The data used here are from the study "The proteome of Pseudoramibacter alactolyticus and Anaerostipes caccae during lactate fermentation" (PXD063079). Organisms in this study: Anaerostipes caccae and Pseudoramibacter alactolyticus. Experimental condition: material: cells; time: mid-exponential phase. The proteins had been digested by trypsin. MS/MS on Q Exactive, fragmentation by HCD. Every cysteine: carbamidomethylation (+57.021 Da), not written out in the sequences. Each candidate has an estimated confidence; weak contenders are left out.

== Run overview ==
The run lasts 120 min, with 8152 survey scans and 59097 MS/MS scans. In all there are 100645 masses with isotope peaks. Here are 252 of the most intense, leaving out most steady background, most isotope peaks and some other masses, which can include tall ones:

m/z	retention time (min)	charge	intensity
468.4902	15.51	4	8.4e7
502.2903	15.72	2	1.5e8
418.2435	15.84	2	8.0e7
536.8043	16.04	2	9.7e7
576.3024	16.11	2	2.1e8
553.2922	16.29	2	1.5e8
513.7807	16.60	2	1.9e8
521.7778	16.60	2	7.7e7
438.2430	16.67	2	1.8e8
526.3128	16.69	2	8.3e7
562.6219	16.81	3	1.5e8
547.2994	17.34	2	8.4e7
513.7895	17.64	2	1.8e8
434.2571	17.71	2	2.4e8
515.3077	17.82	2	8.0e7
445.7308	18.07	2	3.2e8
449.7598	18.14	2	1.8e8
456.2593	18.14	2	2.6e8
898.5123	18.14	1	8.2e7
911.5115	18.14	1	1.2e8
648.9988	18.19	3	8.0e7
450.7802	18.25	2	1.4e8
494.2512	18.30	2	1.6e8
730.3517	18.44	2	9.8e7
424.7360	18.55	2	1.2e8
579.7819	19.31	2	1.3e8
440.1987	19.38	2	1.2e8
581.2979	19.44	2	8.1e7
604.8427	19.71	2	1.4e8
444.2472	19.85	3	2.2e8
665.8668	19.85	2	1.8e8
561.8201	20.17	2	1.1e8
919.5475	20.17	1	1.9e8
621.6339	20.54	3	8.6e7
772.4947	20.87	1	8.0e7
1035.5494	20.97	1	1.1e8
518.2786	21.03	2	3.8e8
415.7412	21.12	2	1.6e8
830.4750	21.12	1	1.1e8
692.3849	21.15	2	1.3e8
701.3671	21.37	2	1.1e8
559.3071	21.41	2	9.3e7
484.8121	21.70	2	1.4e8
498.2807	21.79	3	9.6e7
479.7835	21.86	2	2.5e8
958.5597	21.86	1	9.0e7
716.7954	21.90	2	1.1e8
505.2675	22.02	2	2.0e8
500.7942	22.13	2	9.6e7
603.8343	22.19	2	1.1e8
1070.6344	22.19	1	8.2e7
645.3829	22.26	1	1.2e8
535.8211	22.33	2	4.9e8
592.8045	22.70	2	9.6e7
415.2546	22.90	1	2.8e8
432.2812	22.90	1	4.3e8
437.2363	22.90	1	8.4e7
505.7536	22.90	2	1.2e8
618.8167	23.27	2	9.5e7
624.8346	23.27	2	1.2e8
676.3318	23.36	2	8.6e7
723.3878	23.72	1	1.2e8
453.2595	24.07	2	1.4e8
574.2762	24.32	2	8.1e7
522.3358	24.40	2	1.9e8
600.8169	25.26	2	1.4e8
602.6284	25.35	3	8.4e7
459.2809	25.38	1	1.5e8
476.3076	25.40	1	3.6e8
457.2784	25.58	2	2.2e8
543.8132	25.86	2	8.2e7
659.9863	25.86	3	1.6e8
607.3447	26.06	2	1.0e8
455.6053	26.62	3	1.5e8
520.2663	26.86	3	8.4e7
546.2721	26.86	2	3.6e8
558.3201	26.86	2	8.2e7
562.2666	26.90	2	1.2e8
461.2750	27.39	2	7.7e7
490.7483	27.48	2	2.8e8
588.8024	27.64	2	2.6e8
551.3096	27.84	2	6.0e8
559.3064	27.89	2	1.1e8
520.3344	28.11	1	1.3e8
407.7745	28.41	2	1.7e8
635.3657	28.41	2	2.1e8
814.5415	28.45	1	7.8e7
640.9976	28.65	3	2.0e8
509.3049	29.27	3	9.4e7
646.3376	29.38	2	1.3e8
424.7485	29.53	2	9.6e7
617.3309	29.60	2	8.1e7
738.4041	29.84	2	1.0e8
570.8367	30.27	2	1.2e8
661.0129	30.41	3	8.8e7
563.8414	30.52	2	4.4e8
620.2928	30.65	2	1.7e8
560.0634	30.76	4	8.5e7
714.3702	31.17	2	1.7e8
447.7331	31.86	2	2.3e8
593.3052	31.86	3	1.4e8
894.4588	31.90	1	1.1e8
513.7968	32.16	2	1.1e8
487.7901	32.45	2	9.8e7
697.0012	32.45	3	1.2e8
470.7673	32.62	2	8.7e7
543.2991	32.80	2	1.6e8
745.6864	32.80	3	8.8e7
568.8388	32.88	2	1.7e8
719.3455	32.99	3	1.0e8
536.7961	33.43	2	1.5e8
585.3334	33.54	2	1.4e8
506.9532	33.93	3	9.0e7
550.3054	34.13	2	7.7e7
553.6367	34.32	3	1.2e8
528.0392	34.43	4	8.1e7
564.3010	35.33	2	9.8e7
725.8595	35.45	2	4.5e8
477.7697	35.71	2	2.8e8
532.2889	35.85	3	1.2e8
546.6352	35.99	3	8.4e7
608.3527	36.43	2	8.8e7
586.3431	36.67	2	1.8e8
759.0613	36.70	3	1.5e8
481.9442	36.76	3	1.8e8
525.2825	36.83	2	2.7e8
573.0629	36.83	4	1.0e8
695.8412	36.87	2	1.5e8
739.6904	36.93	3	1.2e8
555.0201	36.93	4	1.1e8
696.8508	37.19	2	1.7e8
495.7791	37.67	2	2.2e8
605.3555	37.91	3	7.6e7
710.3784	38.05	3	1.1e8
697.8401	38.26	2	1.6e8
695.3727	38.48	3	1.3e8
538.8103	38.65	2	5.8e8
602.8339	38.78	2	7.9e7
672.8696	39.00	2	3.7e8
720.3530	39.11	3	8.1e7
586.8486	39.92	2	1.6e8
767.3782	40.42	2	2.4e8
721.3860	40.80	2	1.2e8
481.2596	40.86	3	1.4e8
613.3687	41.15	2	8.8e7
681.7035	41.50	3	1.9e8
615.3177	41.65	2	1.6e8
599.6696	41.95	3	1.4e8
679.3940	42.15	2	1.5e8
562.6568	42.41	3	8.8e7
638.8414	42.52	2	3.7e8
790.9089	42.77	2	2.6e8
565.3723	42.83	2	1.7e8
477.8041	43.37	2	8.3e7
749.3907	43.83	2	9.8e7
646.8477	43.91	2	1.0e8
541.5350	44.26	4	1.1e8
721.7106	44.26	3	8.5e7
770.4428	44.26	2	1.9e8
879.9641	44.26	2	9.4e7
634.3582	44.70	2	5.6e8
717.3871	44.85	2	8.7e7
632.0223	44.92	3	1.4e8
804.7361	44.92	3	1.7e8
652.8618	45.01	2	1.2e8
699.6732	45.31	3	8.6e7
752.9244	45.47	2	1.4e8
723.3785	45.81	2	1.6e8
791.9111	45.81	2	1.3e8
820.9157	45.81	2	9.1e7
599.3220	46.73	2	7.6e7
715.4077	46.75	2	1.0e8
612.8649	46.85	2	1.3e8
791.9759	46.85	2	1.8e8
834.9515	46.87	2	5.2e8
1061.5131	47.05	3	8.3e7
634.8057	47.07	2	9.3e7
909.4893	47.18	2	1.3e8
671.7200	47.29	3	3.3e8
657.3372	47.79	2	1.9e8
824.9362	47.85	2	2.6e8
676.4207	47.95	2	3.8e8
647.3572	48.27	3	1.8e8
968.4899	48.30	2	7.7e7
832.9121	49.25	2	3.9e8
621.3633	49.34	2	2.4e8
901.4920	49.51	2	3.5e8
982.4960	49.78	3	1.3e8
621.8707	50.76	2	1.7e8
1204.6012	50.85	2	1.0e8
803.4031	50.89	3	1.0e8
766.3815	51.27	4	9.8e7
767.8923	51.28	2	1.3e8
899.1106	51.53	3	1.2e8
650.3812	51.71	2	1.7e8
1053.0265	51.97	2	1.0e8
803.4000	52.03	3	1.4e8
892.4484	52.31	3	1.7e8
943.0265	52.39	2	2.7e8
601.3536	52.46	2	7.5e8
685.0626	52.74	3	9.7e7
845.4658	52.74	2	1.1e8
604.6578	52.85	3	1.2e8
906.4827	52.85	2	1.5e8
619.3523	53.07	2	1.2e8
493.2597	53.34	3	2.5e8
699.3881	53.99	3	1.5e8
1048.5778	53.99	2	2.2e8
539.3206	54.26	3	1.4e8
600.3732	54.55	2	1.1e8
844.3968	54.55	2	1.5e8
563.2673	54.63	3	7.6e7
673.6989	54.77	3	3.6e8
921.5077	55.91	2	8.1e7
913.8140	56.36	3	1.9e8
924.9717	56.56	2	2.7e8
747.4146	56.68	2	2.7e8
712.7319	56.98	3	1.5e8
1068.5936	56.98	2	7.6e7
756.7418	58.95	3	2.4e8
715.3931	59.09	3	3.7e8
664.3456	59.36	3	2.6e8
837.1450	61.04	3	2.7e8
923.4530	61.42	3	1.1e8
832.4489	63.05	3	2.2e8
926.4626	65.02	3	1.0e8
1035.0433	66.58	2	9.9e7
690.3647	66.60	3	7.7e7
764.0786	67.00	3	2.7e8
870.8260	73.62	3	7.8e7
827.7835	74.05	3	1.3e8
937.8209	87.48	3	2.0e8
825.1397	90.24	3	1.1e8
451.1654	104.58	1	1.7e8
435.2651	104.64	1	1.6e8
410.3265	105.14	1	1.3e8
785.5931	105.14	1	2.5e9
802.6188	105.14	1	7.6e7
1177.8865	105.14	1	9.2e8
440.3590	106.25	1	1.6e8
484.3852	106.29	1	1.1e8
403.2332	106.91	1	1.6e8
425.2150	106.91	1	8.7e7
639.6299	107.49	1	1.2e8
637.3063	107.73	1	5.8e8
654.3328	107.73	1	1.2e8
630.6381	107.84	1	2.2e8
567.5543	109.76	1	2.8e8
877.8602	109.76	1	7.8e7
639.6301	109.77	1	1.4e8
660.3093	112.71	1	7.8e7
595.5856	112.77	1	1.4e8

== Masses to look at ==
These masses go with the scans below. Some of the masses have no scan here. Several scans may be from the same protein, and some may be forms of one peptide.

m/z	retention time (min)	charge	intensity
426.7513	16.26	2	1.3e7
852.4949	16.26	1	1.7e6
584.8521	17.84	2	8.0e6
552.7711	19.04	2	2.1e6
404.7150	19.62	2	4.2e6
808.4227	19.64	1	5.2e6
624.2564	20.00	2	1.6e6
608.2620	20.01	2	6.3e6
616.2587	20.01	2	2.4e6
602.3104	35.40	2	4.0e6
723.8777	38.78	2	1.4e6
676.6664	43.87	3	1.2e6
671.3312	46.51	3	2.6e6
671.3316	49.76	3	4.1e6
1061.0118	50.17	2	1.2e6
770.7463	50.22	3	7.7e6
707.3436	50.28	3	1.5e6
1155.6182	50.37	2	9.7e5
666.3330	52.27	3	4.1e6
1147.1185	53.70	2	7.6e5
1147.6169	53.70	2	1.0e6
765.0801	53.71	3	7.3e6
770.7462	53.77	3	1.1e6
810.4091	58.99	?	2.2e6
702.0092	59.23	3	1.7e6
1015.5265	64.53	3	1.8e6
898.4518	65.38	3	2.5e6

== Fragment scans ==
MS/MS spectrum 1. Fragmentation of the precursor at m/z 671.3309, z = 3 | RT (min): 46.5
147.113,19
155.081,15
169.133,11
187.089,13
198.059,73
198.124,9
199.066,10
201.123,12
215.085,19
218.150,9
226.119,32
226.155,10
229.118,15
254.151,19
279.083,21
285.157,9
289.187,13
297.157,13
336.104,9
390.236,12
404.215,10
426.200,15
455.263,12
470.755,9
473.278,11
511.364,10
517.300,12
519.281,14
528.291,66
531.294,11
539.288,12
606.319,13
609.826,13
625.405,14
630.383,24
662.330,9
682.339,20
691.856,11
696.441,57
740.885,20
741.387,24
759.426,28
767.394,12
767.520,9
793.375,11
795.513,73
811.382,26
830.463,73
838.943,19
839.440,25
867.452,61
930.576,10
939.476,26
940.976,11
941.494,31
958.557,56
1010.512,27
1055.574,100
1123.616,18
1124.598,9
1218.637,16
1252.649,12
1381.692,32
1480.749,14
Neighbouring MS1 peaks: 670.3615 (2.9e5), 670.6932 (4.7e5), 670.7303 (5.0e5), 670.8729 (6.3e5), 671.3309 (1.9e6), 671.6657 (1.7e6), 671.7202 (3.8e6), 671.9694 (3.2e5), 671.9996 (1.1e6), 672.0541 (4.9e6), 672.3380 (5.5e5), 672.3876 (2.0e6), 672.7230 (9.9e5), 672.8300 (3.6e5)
Proposed peptide: MM(+15.99)GPVVEELAKEYEGSVK (fairly high, 85%); or M(+15.99)MGPVVEELAKEYEGSVK (very low, 15%)
These differ only in where the modification sits.
Identified fragments (best match):
147.113  y1
215.085  b2-64
254.151  internal GPV
279.083  b2
336.104  b3
390.236  y4
519.281  y5
682.339  y6
740.885  y13^2+
741.387  y13^2+ iso1
793.375  y7-18
811.382  y7
838.943  y15^2+
839.440  y15^2+ iso1
867.452  y16^2+
939.476  y8
940.976  y17^2+
1010.512  y9
1123.616  y10
1252.649  y11
1381.692  y12
1480.749  y13

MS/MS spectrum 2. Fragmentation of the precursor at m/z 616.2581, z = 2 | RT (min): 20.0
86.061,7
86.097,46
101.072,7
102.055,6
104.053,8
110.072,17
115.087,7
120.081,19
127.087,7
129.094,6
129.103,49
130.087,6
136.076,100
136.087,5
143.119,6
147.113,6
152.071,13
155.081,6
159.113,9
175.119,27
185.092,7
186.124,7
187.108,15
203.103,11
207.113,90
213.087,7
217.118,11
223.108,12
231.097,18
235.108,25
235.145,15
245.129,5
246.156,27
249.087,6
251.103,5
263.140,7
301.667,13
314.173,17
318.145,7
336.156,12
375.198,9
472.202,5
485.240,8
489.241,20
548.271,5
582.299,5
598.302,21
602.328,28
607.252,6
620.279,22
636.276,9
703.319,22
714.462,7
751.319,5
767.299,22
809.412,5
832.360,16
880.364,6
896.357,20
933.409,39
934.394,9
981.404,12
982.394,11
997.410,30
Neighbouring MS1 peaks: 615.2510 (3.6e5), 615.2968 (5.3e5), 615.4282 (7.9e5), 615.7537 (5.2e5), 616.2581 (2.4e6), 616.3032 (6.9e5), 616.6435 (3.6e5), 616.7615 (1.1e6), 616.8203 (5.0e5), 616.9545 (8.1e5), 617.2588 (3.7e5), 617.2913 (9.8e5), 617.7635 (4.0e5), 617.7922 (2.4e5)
Proposed peptide: AYTEM(+15.99)MNEAR (medium, 65%); or AYTEMM(+15.99)NEAR (very low, 30%)
These differ only in where the modification sits.
Identified fragments (best match):
102.055  imm. E
104.053  imm. M
136.076  imm. Y
175.119  y1
207.113  a2
235.108  b2
246.156  y2
318.145  b3-18
336.156  b3
375.198  y3
489.241  y4
607.252  p-18^2+
620.279  y5
703.319  y6-64
832.360  y7-64
896.357  y7
933.409  y8-64
997.410  y8

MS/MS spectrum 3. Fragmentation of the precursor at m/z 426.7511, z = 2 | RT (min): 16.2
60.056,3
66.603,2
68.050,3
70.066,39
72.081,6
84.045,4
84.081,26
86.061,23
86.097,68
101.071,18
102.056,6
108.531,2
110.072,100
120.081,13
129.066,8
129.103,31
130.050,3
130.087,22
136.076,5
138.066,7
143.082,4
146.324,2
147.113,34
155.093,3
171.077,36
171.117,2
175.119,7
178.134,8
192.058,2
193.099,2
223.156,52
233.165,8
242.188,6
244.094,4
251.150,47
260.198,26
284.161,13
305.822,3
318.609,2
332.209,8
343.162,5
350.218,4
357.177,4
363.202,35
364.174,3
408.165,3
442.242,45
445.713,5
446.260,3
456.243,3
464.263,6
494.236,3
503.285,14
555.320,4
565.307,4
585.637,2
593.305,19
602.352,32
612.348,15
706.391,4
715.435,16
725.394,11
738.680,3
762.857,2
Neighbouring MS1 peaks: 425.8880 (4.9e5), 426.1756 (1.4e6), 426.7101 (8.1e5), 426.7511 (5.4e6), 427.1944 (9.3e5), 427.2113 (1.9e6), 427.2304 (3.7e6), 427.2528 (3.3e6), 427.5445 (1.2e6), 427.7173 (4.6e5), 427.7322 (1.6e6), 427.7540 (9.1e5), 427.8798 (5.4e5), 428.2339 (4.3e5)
Proposed peptide: HLVGGELK (high, 99%)
Identified fragments:
72.081  imm. V
84.045  imm. E-18
84.081  imm. K-17
86.097  imm. L/I
102.056  imm. E
110.072  imm. H
129.103  y1-18
130.087  y1-17
147.113  y1
223.156  a2
242.188  y2-18
244.094  internal GGE
251.150  b2
260.198  y2
332.209  b3-18
343.162  internal VGGE
350.218  b3
357.177  internal GGEL
446.260  y4
464.263  b5
503.285  y5
565.307  a6
593.305  b6
602.352  y6
706.391  b7
715.435  y7

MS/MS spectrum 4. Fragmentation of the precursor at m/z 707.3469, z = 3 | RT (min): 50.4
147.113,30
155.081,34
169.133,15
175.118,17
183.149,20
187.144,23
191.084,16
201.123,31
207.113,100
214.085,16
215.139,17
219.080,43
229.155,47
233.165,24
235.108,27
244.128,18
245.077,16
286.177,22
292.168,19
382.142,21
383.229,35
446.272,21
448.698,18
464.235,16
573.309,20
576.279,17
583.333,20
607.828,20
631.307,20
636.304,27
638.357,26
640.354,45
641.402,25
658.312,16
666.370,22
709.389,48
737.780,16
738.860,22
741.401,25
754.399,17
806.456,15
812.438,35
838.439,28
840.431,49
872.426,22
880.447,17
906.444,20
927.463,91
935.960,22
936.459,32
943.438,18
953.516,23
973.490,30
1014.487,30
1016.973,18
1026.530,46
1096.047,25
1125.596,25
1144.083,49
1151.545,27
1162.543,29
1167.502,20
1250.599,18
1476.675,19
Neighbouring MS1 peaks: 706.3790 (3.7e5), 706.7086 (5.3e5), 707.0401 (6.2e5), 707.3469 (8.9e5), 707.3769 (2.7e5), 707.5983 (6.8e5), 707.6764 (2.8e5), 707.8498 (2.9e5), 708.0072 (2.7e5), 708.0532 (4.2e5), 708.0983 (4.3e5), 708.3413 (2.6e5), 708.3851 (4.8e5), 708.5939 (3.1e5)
Proposed peptide: YASAEVM(+15.99)AGAAEIMAYGTAVK (fairly high, 90%)
Identified fragments:
147.113  y1
201.123  y4-17^2+
207.113  a2
229.155  y2-17
235.108  b2
638.357  y6
709.389  y7
840.431  y8
953.516  y9
1167.502  b12

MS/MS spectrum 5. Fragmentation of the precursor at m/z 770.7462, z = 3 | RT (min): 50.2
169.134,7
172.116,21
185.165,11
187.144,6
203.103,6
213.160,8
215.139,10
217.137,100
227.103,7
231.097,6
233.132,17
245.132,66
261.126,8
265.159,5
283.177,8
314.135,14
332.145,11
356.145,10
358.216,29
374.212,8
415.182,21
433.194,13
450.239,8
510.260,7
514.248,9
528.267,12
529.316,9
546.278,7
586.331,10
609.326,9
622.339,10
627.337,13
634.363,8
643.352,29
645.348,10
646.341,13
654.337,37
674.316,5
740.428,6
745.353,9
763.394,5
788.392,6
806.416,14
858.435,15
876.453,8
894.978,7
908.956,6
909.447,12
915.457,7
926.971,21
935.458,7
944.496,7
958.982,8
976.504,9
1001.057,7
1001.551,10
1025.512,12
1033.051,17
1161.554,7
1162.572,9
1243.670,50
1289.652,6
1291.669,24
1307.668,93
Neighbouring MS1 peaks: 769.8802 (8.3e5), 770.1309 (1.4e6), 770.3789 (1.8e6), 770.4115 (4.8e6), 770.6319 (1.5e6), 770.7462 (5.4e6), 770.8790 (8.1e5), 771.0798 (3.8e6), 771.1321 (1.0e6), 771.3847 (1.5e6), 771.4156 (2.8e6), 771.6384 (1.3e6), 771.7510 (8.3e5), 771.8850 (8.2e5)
Proposed peptide: MILVTTETIPGKDFEALGM(+15.99)VK with an M+1 precursor (fairly high, 90%)
Identified fragments:
185.165  internal LV-28
187.144  internal TI-28
203.103  internal TT
213.160  internal LV
215.139  internal TI
217.137  a2
231.097  internal TE
245.132  b2
283.177  internal PGK
314.135  internal TTE-18
332.145  internal TTE
358.216  b3
433.194  internal TTET
450.239  y4
622.339  y12-64^2+
634.363  y6
654.337  y12^2+
674.316  internal PGKDFE
763.394  y7
876.453  y16^2+
894.978  y17-64^2+
926.971  y17^2+
976.504  y18^2+
1001.057  y19-64^2+
1001.551  y19-64^2+ iso1
1033.051  y19^2+
1243.670  y12-64
1289.652  y12-18
1307.668  y12

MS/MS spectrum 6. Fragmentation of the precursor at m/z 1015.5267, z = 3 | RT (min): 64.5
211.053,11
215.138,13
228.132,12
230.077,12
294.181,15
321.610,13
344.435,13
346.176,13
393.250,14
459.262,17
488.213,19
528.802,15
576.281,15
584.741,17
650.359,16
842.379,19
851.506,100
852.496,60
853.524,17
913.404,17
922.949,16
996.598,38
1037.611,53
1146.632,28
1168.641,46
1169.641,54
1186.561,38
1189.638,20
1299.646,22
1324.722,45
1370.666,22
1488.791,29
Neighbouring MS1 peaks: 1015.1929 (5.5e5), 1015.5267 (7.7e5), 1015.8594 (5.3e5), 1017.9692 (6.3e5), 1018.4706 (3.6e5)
Proposed peptide: VGKLDIDENSDIAGQYGVMSVPTFLVFK with an M+2 precursor (fairly high, 90%)
Identified fragments:
294.181  y2
346.176  internal PTF
393.250  y3
459.262  internal PTFL
851.506  y7
1037.611  y9
1168.641  y10
1169.641  y10 iso1
1186.561  b11
1299.646  b12
1324.722  y12
1370.666  b13

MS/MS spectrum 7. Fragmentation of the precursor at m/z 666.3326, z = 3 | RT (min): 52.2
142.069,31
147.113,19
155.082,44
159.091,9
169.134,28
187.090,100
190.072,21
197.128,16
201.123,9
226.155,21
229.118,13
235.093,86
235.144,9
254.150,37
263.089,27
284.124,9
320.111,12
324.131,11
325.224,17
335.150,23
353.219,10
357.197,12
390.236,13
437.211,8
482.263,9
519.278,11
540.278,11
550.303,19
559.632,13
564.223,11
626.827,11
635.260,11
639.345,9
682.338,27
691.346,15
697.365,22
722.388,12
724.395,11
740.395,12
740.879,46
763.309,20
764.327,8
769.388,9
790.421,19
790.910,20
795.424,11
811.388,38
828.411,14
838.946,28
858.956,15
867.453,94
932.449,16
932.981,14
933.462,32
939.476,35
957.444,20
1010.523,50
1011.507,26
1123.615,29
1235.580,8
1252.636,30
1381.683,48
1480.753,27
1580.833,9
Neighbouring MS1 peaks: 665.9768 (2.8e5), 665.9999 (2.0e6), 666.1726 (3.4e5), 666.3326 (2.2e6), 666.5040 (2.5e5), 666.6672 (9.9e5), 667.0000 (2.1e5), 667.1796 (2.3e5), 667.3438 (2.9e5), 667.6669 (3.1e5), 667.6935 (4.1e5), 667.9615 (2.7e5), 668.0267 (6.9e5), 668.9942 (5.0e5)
Proposed peptide: MMGPVVEELAKEYEGSVK with an M+1 precursor (high, 99%)
Identified fragments:
147.113  y1
155.082  internal GP
169.134  internal PV-28
197.128  internal PV
201.123  internal VE-28
229.118  internal VE
235.093  a2
254.150  internal GPV
263.089  b2
320.111  b3
353.219  internal GPVV
390.236  y4
519.278  y5
559.632  y15^3+
626.827  y11^2+
682.338  y6
691.346  y12^2+
740.879  y13^2+
790.421  y14^2+
811.388  y7
838.946  y15^2+
867.453  y16^2+
932.981  y17^2+
939.476  y8
1010.523  y9
1123.615  y10
1252.636  y11
1381.683  y12
1480.753  y13

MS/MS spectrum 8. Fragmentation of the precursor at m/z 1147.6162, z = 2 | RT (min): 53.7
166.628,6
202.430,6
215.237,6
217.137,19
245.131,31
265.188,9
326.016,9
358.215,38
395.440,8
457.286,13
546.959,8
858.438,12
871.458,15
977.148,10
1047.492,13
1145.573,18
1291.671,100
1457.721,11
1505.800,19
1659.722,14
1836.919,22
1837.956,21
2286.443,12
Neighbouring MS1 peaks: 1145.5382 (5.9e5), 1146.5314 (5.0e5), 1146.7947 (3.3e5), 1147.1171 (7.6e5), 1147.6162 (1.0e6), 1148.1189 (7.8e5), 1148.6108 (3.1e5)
Proposed peptide: MILVTTETIPGKDFEALGMVK with an M+1 precursor (fairly high, 90%)
Identified fragments:
217.137  a2
245.131  b2
358.215  b3
457.286  b4
871.458  b8-18
1291.671  y12
1505.800  y14

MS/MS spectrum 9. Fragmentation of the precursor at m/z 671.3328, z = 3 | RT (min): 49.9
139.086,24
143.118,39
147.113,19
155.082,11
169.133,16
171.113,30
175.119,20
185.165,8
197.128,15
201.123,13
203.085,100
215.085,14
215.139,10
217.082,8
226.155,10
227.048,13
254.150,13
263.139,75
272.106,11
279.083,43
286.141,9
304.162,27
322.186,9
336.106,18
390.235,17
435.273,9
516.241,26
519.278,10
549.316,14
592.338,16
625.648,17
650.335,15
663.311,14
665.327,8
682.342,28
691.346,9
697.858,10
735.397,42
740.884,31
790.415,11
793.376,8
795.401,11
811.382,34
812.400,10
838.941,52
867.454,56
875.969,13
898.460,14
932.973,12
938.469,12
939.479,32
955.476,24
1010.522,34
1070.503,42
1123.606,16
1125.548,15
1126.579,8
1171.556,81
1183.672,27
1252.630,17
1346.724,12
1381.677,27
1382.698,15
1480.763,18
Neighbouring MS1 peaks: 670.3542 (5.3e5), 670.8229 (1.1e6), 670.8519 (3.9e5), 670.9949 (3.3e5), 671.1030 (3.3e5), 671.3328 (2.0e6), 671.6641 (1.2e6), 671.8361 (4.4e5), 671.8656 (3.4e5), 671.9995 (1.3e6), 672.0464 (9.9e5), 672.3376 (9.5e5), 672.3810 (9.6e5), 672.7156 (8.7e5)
Same precursor as scan 1, but 3 min later. A modification may sit on another residue here, which would move the fragments between the two sites. Recurring here: that scan's y8, y9, y10, y12, y13, y13^2+, y15^2+ and y16^2+.
Proposed peptide: M(+15.99)MGPVVEELAKEYEGSVK (medium, 80%); or MM(+15.99)GPVVEELAKEYEGSVK (very low, 15%)
These differ only in where the modification sits.
Identified fragments (best match):
147.113  y1
215.085  b2-64
254.150  internal GPV
272.106  b3-64
279.083  b2
336.106  b3
390.235  y4
519.278  y5
665.327  p-18^3+
682.342  y6
691.346  y12^2+
740.884  y13^2+
790.415  y14^2+
793.376  y7-18
811.382  y7
838.941  y15^2+
867.454  y16^2+
932.973  y17^2+
938.469  b9-64
939.479  y8
1010.522  y9
1123.606  y10
1381.677  y12
1480.763  y13

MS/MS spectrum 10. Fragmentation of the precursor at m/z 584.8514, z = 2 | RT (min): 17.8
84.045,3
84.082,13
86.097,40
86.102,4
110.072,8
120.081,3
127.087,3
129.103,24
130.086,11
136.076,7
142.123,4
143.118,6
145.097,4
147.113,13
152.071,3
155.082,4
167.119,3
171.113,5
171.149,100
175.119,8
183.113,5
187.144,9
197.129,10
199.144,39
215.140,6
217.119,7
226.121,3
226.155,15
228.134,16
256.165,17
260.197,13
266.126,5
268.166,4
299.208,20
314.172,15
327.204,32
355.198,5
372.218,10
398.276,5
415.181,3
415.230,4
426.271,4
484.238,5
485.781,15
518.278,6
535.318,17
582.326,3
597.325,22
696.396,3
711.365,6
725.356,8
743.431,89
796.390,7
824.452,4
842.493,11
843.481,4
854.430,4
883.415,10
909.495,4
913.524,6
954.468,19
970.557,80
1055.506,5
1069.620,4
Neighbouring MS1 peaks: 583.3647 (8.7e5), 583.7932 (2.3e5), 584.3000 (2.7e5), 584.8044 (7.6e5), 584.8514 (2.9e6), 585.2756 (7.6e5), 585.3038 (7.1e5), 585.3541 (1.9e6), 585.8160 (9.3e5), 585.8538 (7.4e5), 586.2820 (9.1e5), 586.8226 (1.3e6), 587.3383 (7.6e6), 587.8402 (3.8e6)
Proposed peptide: VVGAVPKEELK (high, 99%)
Identified fragments:
84.045  imm. E-18
84.082  imm. K-17
86.097  imm. L/I
129.103  y1-18
130.086  y1-17
143.118  internal AV-28
147.113  y1
171.113  internal AV
171.149  a2
197.129  internal VP
199.144  b2
226.155  internal PK
228.134  internal VGA
256.165  b3
260.197  y2
268.166  internal AVP
299.208  a4
327.204  b4
355.198  internal PKE
372.218  y6^2+
398.276  a5
426.271  b5
484.238  internal PKEE
485.781  y9^2+
518.278  y4
535.318  y10^2+
597.325  internal PKEEL
743.431  y6
842.493  y7
909.495  b9
970.557  y9
1069.620  y10

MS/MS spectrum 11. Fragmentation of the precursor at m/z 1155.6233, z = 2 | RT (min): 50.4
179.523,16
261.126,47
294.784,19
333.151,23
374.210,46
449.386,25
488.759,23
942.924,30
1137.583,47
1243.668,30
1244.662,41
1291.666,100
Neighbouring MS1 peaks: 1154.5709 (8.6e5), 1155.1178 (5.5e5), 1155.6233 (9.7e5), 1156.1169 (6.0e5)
Proposed peptide: M(+15.99)ILVTTETIPGKDFEALGMVK with an M+1 precursor (low, 60%)
Identified fragments:
261.126  b2
374.210  b3
1137.583  y10
1291.666  y12

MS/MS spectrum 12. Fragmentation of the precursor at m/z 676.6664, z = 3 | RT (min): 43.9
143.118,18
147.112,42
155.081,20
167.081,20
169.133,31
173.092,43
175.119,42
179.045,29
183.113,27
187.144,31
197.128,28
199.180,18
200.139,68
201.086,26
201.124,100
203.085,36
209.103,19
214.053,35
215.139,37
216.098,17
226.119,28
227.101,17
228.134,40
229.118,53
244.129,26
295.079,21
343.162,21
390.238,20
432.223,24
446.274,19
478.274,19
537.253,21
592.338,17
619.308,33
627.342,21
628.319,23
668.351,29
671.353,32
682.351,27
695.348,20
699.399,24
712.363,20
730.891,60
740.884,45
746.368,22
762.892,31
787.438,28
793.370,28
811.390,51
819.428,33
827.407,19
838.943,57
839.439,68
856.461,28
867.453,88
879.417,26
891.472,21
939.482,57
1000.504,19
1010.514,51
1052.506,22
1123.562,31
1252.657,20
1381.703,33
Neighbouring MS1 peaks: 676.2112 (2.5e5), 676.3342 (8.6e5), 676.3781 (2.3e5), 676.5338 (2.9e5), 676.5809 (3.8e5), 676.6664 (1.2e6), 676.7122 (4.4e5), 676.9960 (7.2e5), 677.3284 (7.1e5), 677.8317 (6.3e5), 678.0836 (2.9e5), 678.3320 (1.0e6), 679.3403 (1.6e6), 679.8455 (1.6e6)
Relative to scan 1, this peptide measures about 16.01 Da heavier. The peaks in common include that scan's y7, y8, y9, y11, y12, y13^2+, y15^2+ and y16^2+.
Proposed peptide: M(+15.99)M(+15.99)GPVVEELAKEYEGSVK (fairly high, 90%)
Identified fragments:
147.112  y1
226.119  internal GSV-18
244.129  internal GSV
295.079  b2
390.238  y4
682.351  y6
740.884  y13^2+
793.370  y7-18
811.390  y7
838.943  y15^2+
839.439  y15^2+ iso1
867.453  y16^2+
939.482  y8
1010.514  y9
1252.657  y11
1381.703  y12

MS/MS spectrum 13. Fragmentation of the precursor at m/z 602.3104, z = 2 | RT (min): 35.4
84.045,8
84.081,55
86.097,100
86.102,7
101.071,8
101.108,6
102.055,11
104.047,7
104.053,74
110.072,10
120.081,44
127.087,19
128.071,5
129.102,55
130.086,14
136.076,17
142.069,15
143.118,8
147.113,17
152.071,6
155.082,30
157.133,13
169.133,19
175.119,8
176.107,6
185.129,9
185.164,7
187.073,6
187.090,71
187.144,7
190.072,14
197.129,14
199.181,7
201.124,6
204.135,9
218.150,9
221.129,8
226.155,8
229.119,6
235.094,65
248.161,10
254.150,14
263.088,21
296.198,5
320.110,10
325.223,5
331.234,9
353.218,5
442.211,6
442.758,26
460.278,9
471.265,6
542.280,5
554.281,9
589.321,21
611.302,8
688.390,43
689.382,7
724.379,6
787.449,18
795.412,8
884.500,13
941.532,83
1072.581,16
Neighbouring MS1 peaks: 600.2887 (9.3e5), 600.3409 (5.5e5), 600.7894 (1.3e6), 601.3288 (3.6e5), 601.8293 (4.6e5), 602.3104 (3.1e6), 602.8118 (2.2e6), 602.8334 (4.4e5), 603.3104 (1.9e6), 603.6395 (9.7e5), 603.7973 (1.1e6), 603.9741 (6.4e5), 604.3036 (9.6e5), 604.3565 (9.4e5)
Proposed peptide: MMGPVVEELAK (high, 99%)
Identified fragments:
84.045  imm. E-18
84.081  imm. K-17
86.097  imm. L/I
101.108  imm. K
102.055  imm. E
104.053  imm. M
127.087  internal GP-28
129.102  y1-18
130.086  y1-17
147.113  y1
155.082  internal GP
157.133  internal LA-28
169.133  internal PV-28
185.129  internal LA
197.129  internal PV
201.124  y2-17
218.150  y2
229.119  internal VE
235.094  a2
254.150  internal GPV
263.088  b2
296.198  internal PVV
320.110  b3
331.234  y3
353.218  internal GPVV
442.758  y8^2+
460.278  y4
471.265  y9^2+
554.281  internal PVVEE
589.321  y5
688.390  y6
787.449  y7
884.500  y8
941.532  y9
1072.581  y10

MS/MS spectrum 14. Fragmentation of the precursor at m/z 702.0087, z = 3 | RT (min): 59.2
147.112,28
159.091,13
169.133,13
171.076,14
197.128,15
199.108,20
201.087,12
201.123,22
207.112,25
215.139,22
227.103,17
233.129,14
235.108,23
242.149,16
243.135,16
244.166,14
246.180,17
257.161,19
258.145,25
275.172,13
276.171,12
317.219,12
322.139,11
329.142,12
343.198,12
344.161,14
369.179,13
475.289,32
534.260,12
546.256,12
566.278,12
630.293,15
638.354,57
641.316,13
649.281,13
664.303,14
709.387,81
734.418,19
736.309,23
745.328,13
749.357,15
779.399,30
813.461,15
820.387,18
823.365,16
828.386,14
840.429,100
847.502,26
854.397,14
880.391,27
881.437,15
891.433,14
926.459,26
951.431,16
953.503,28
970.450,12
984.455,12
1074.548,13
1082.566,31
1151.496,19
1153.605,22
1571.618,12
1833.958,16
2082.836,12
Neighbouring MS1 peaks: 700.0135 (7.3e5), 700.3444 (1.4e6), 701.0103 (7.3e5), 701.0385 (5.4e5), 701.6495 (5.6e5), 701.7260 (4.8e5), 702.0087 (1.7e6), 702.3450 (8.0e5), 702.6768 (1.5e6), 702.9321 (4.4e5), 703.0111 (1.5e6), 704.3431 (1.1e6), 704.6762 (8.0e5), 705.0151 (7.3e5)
Compared with scan 4, the neutral mass is about 16.01 Da lighter. Shared peaks include that scan's b2, y1, y6, y7, y8 and y9. Shifted by that mass: scan 4's b12 to 1151.496.
Proposed peptide: YASAEVMAGAAEIMAYGTAVK (high, 99%)
Identified fragments:
147.112  y1
201.087  internal AE
201.123  y4-17^2+
207.112  a2
215.139  internal EI-28
235.108  b2
243.135  internal EI
246.180  y2
317.219  y3
322.139  b3
475.289  y5
638.354  y6
709.387  y7
823.365  b8
840.429  y8
880.391  b9
926.459  y19-18^2+
951.431  b10
953.503  y9
1082.566  y10
1151.496  b12
1153.605  y11

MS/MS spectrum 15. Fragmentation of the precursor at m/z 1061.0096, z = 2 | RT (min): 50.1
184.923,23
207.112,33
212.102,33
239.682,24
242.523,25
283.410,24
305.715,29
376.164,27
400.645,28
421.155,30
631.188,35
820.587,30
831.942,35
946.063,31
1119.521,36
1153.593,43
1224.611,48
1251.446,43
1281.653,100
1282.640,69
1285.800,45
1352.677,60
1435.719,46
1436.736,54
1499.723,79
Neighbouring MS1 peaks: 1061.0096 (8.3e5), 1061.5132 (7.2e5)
Proposed peptide: YASAEVM(+15.99)AGAAEIMAYGTAVK with an M+1 precursor (fairly high, 90%)
Identified fragments:
207.112  a2
1153.593  y11
1281.653  y13
1352.677  y14
1435.719  y15-64
1499.723  y15

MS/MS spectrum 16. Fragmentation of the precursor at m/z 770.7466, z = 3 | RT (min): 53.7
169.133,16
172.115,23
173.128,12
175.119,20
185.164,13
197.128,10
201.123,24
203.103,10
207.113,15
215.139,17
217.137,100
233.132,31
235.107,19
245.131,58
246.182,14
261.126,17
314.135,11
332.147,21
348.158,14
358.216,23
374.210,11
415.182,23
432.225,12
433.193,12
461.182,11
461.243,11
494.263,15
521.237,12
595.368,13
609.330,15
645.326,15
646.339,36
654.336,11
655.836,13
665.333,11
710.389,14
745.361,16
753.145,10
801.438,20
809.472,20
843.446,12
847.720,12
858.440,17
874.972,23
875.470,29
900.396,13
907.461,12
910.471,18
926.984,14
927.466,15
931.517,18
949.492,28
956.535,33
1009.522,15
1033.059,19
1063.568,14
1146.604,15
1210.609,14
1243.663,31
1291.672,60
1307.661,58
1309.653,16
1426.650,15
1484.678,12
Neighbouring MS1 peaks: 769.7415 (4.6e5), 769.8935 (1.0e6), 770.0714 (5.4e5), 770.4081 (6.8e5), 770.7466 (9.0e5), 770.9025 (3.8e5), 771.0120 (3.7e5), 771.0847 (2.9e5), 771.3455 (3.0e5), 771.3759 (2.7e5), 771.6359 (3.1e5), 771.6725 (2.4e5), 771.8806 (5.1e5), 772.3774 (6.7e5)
Proposed peptide: MILVTTETIPGKDFEALGM(+15.99)VK with an M+1 precursor (fairly high, 85%)
Identified fragments:
217.137  a2
245.131  b2
246.182  y2
314.135  internal TTE-18
332.147  internal TTE
348.158  internal FEA
358.216  b3
432.225  y4-18
433.193  internal TTET
461.243  internal FEAL
645.326  y12-18^2+
654.336  y12^2+
910.471  y8
926.984  y17^2+
1033.059  y19^2+
1210.609  y11
1243.663  y12-64
1307.661  y12

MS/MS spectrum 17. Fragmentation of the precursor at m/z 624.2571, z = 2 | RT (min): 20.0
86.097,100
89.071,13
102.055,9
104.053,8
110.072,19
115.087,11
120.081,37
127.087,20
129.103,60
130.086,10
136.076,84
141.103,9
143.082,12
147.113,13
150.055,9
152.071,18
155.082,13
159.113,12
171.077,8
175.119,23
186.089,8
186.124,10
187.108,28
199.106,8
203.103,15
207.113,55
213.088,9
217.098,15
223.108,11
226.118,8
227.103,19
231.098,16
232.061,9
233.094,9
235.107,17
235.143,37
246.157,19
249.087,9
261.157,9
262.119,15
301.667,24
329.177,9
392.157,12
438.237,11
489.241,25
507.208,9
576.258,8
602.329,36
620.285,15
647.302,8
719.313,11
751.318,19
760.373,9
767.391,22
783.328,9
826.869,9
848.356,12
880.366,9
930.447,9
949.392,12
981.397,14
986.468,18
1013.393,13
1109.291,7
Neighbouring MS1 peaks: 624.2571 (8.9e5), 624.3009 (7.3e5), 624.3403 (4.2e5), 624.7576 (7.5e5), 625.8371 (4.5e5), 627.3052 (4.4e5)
Proposed peptide: AYTEM(+15.99)M(+15.99)NEAR (high, 99%)
Identified fragments:
102.055  imm. E
104.053  imm. M
136.076  imm. Y
175.119  y1
207.113  a2
217.098  b2-18
235.107  b2
246.157  y2
392.157  y6^2+
489.241  y4
507.208  y8^2+
719.313  y6-64
848.356  y7-64
1013.393  y8

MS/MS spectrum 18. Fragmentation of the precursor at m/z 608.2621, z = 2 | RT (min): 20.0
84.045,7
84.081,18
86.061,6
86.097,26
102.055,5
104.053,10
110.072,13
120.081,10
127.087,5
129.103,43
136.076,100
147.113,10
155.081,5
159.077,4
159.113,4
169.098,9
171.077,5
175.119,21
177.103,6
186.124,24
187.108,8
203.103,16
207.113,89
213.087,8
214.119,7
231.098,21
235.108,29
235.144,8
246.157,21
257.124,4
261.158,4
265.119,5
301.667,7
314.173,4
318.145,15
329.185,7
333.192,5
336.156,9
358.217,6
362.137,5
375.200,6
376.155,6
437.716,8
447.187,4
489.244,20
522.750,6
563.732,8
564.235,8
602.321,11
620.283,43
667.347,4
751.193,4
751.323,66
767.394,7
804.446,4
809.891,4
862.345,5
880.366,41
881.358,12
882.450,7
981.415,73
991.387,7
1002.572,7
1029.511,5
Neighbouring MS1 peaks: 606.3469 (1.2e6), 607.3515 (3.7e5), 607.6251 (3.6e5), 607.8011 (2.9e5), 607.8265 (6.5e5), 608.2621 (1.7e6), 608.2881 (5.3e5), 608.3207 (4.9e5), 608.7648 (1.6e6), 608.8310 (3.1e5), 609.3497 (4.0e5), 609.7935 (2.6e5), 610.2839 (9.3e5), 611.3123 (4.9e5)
Compared with scan 17, this peptide measures about 31.99 Da lighter. Recurring here: that scan's b2, y1, y2 and y4. Shifted by that mass: that scan's y8 to 981.415.
Proposed peptide: AYTEMMNEAR (high, 99%)
Identified fragments:
84.045  imm. E-18
102.055  imm. E
104.053  imm. M
136.076  imm. Y
175.119  y1
203.103  internal TE-28
207.113  a2
213.087  internal TE-18
231.098  internal TE
235.108  b2
246.157  y2
265.119  internal YT
318.145  b3-18
336.156  b3
362.137  internal TEM
375.200  y3
447.187  b4-18
489.244  y4
563.732  y9-18^2+
564.235  y9-17^2+
620.283  y5
751.323  y6
880.366  y7
981.415  y8

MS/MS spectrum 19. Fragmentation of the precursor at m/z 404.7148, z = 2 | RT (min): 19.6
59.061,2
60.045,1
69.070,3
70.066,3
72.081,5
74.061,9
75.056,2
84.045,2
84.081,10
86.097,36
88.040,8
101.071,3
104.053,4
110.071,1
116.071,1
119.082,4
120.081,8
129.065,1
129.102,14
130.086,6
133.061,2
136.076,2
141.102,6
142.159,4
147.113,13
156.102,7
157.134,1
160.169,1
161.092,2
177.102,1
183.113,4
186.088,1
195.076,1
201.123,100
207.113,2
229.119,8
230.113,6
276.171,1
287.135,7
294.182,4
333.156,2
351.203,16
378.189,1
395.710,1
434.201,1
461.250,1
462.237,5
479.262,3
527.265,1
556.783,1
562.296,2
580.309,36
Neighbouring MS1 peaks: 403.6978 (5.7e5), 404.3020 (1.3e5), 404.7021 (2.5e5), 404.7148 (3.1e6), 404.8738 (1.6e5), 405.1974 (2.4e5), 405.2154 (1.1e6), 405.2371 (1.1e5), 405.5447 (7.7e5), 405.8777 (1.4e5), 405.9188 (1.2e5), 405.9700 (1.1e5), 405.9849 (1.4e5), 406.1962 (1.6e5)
Proposed peptide: DITQGFK (high, 99%)
Identified fragments:
74.061  imm. T
84.045  imm. Q-17
84.081  imm. K-17
86.097  imm. L/I
88.040  a1
101.071  imm. Q
120.081  imm. F
129.102  y1-18
130.086  y1-17
147.113  y1
186.088  internal QG
201.123  a2
229.119  b2
230.113  internal TQ
276.171  y2-18
287.135  internal TQG
294.182  y2
333.156  internal QGF
351.203  y3
395.710  p-18^2+
434.201  internal TQGF
461.250  y4-18
462.237  y4-17
479.262  y4
562.296  y5-18
580.309  y5

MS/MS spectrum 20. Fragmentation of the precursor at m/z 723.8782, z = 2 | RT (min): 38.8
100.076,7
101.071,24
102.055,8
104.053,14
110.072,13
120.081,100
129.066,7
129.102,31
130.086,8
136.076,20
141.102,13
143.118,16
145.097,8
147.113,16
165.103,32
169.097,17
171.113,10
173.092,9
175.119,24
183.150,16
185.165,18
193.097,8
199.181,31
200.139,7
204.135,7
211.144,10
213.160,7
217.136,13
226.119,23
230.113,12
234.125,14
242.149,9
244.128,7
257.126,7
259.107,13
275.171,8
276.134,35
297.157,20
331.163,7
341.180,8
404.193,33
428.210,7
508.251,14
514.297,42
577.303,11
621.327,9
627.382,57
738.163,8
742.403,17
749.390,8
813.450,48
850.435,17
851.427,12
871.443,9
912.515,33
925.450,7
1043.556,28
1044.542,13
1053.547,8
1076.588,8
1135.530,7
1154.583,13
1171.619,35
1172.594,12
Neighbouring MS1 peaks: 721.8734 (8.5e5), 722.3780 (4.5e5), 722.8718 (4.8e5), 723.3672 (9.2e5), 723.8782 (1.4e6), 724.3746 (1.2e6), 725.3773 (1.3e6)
Proposed peptide: FQQMVADIPIER (high, 99%)
Identified fragments:
101.071  imm. Q
102.055  imm. E
104.053  imm. M
120.081  imm. F
143.118  internal VA-28
171.113  internal VA
175.119  y1
183.150  internal IP-28
211.144  internal IP
257.126  internal QQ
259.107  b2-17
276.134  b2
404.193  b3
514.297  y4
577.303  y10-18^2+
627.382  y5
742.403  y6
813.450  y7
912.515  y8
1043.556  y9
1154.583  y10-17
1171.619  y10

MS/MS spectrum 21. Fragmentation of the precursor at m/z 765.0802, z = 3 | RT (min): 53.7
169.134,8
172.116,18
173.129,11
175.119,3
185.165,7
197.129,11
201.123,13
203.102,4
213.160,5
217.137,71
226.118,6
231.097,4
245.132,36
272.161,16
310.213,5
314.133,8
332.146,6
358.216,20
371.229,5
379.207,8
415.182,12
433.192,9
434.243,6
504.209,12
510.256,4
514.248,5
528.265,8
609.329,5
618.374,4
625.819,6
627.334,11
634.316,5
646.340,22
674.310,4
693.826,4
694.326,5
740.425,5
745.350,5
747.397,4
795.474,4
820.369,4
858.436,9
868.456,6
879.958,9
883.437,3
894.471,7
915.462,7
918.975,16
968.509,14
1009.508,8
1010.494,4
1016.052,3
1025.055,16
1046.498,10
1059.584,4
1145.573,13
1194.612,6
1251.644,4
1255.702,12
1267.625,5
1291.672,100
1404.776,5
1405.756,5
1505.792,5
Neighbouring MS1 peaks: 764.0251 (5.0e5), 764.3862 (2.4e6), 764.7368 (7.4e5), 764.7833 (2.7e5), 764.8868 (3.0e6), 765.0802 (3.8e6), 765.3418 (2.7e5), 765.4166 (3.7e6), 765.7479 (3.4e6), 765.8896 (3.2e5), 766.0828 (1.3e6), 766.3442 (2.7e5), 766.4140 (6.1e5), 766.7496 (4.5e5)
Proposed peptide: MILVTTETIPGKDFEALGMVK (high, 99%)
Identified fragments:
173.129  internal VT-28
185.165  internal LV-28
201.123  internal VT
203.102  internal TT
213.160  internal LV
217.137  a2
231.097  internal TE
245.132  b2
314.133  internal TTE-18
332.146  internal TTE
358.216  b3
433.192  internal TTET
434.243  y4
618.374  y6
646.340  y12^2+
747.397  y7
868.456  y16^2+
894.471  y8
918.975  y17^2+
968.509  y18^2+
1009.508  y9
1016.052  y19-18^2+
1025.055  y19^2+
1194.612  y11
1291.672  y12
1404.776  y13
1505.792  y14

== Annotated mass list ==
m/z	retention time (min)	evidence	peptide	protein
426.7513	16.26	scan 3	HLVGGELK	UPF0145 protein ANACAC_00028 (B0M901)
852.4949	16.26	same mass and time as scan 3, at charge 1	HLVGGELK	UPF0145 protein ANACAC_00028 (B0M901)
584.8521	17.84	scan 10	VVGAVPKEELK	trxA
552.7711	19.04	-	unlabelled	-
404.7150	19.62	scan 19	DITQGFK	UPF0145 protein ANACAC_00028 (B0M901)
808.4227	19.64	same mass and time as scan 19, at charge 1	DITQGFK	UPF0145 protein ANACAC_00028 (B0M901)
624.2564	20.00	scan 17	AYTEM(+15.99)M(+15.99)NEAR	UPF0145 protein ANACAC_00028 (B0M901)
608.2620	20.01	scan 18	AYTEMMNEAR	UPF0145 protein ANACAC_00028 (B0M901)
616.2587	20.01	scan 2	AYTEM(+15.99)MNEAR (site uncertain)	UPF0145 protein ANACAC_00028 (B0M901)
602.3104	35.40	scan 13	MMGPVVEELAK	trxA
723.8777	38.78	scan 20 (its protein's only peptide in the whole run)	FQQMVADIPIER	licT (rests on one peptide)
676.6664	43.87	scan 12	M(+15.99)M(+15.99)GPVVEELAKEYEGSVK	trxA
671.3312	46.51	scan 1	MM(+15.99)GPVVEELAKEYEGSVK (site uncertain)	trxA
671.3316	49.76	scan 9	M(+15.99)MGPVVEELAKEYEGSVK (site uncertain)	trxA
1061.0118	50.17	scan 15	YASAEVM(+15.99)AGAAEIMAYGTAVK with an M+1 precursor	UPF0145 protein ANACAC_00028 (B0M901)
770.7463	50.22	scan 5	MILVTTETIPGKDFEALGM(+15.99)VK with an M+1 precursor	UPF0145 protein ANACAC_00028 (B0M901)
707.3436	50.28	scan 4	YASAEVM(+15.99)AGAAEIMAYGTAVK	UPF0145 protein ANACAC_00028 (B0M901)
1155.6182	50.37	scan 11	M(+15.99)ILVTTETIPGKDFEALGMVK with an M+1 precursor (uncertain)	UPF0145 protein ANACAC_00028 (B0M901), if the peptide is right
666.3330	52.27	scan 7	MMGPVVEELAKEYEGSVK with an M+1 precursor	trxA
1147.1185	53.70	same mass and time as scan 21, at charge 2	MILVTTETIPGKDFEALGMVK	UPF0145 protein ANACAC_00028 (B0M901)
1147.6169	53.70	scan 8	MILVTTETIPGKDFEALGMVK with an M+1 precursor	UPF0145 protein ANACAC_00028 (B0M901)
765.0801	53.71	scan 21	MILVTTETIPGKDFEALGMVK	UPF0145 protein ANACAC_00028 (B0M901)
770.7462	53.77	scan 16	MILVTTETIPGKDFEALGM(+15.99)VK with an M+1 precursor	UPF0145 protein ANACAC_00028 (B0M901)
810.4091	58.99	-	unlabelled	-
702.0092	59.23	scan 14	YASAEVMAGAAEIMAYGTAVK	UPF0145 protein ANACAC_00028 (B0M901)
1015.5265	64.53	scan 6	VGKLDIDENSDIAGQYGVMSVPTFLVFK with an M+2 precursor	trxA
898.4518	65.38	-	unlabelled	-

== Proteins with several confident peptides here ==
- Scans 1, 6, 7, 9, 10, 12 and 13: 4 peptides of Thioredoxin (trxA, B0MFM0, Anaerostipes caccae). These scans cover residues 77-122 and 130-140 of its 147 residues.
- Scans 2, 3, 4, 5, 8, 14, 15, 16, 17, 18, 19 and 21: 5 peptides of UPF0145 protein ANACAC_00028 (ANACAC_00028, B0M901, Anaerostipes caccae). These scans cover residues 1-21, 33-57 and 81-101 of its 103 residues. Scan 11 may belong here too.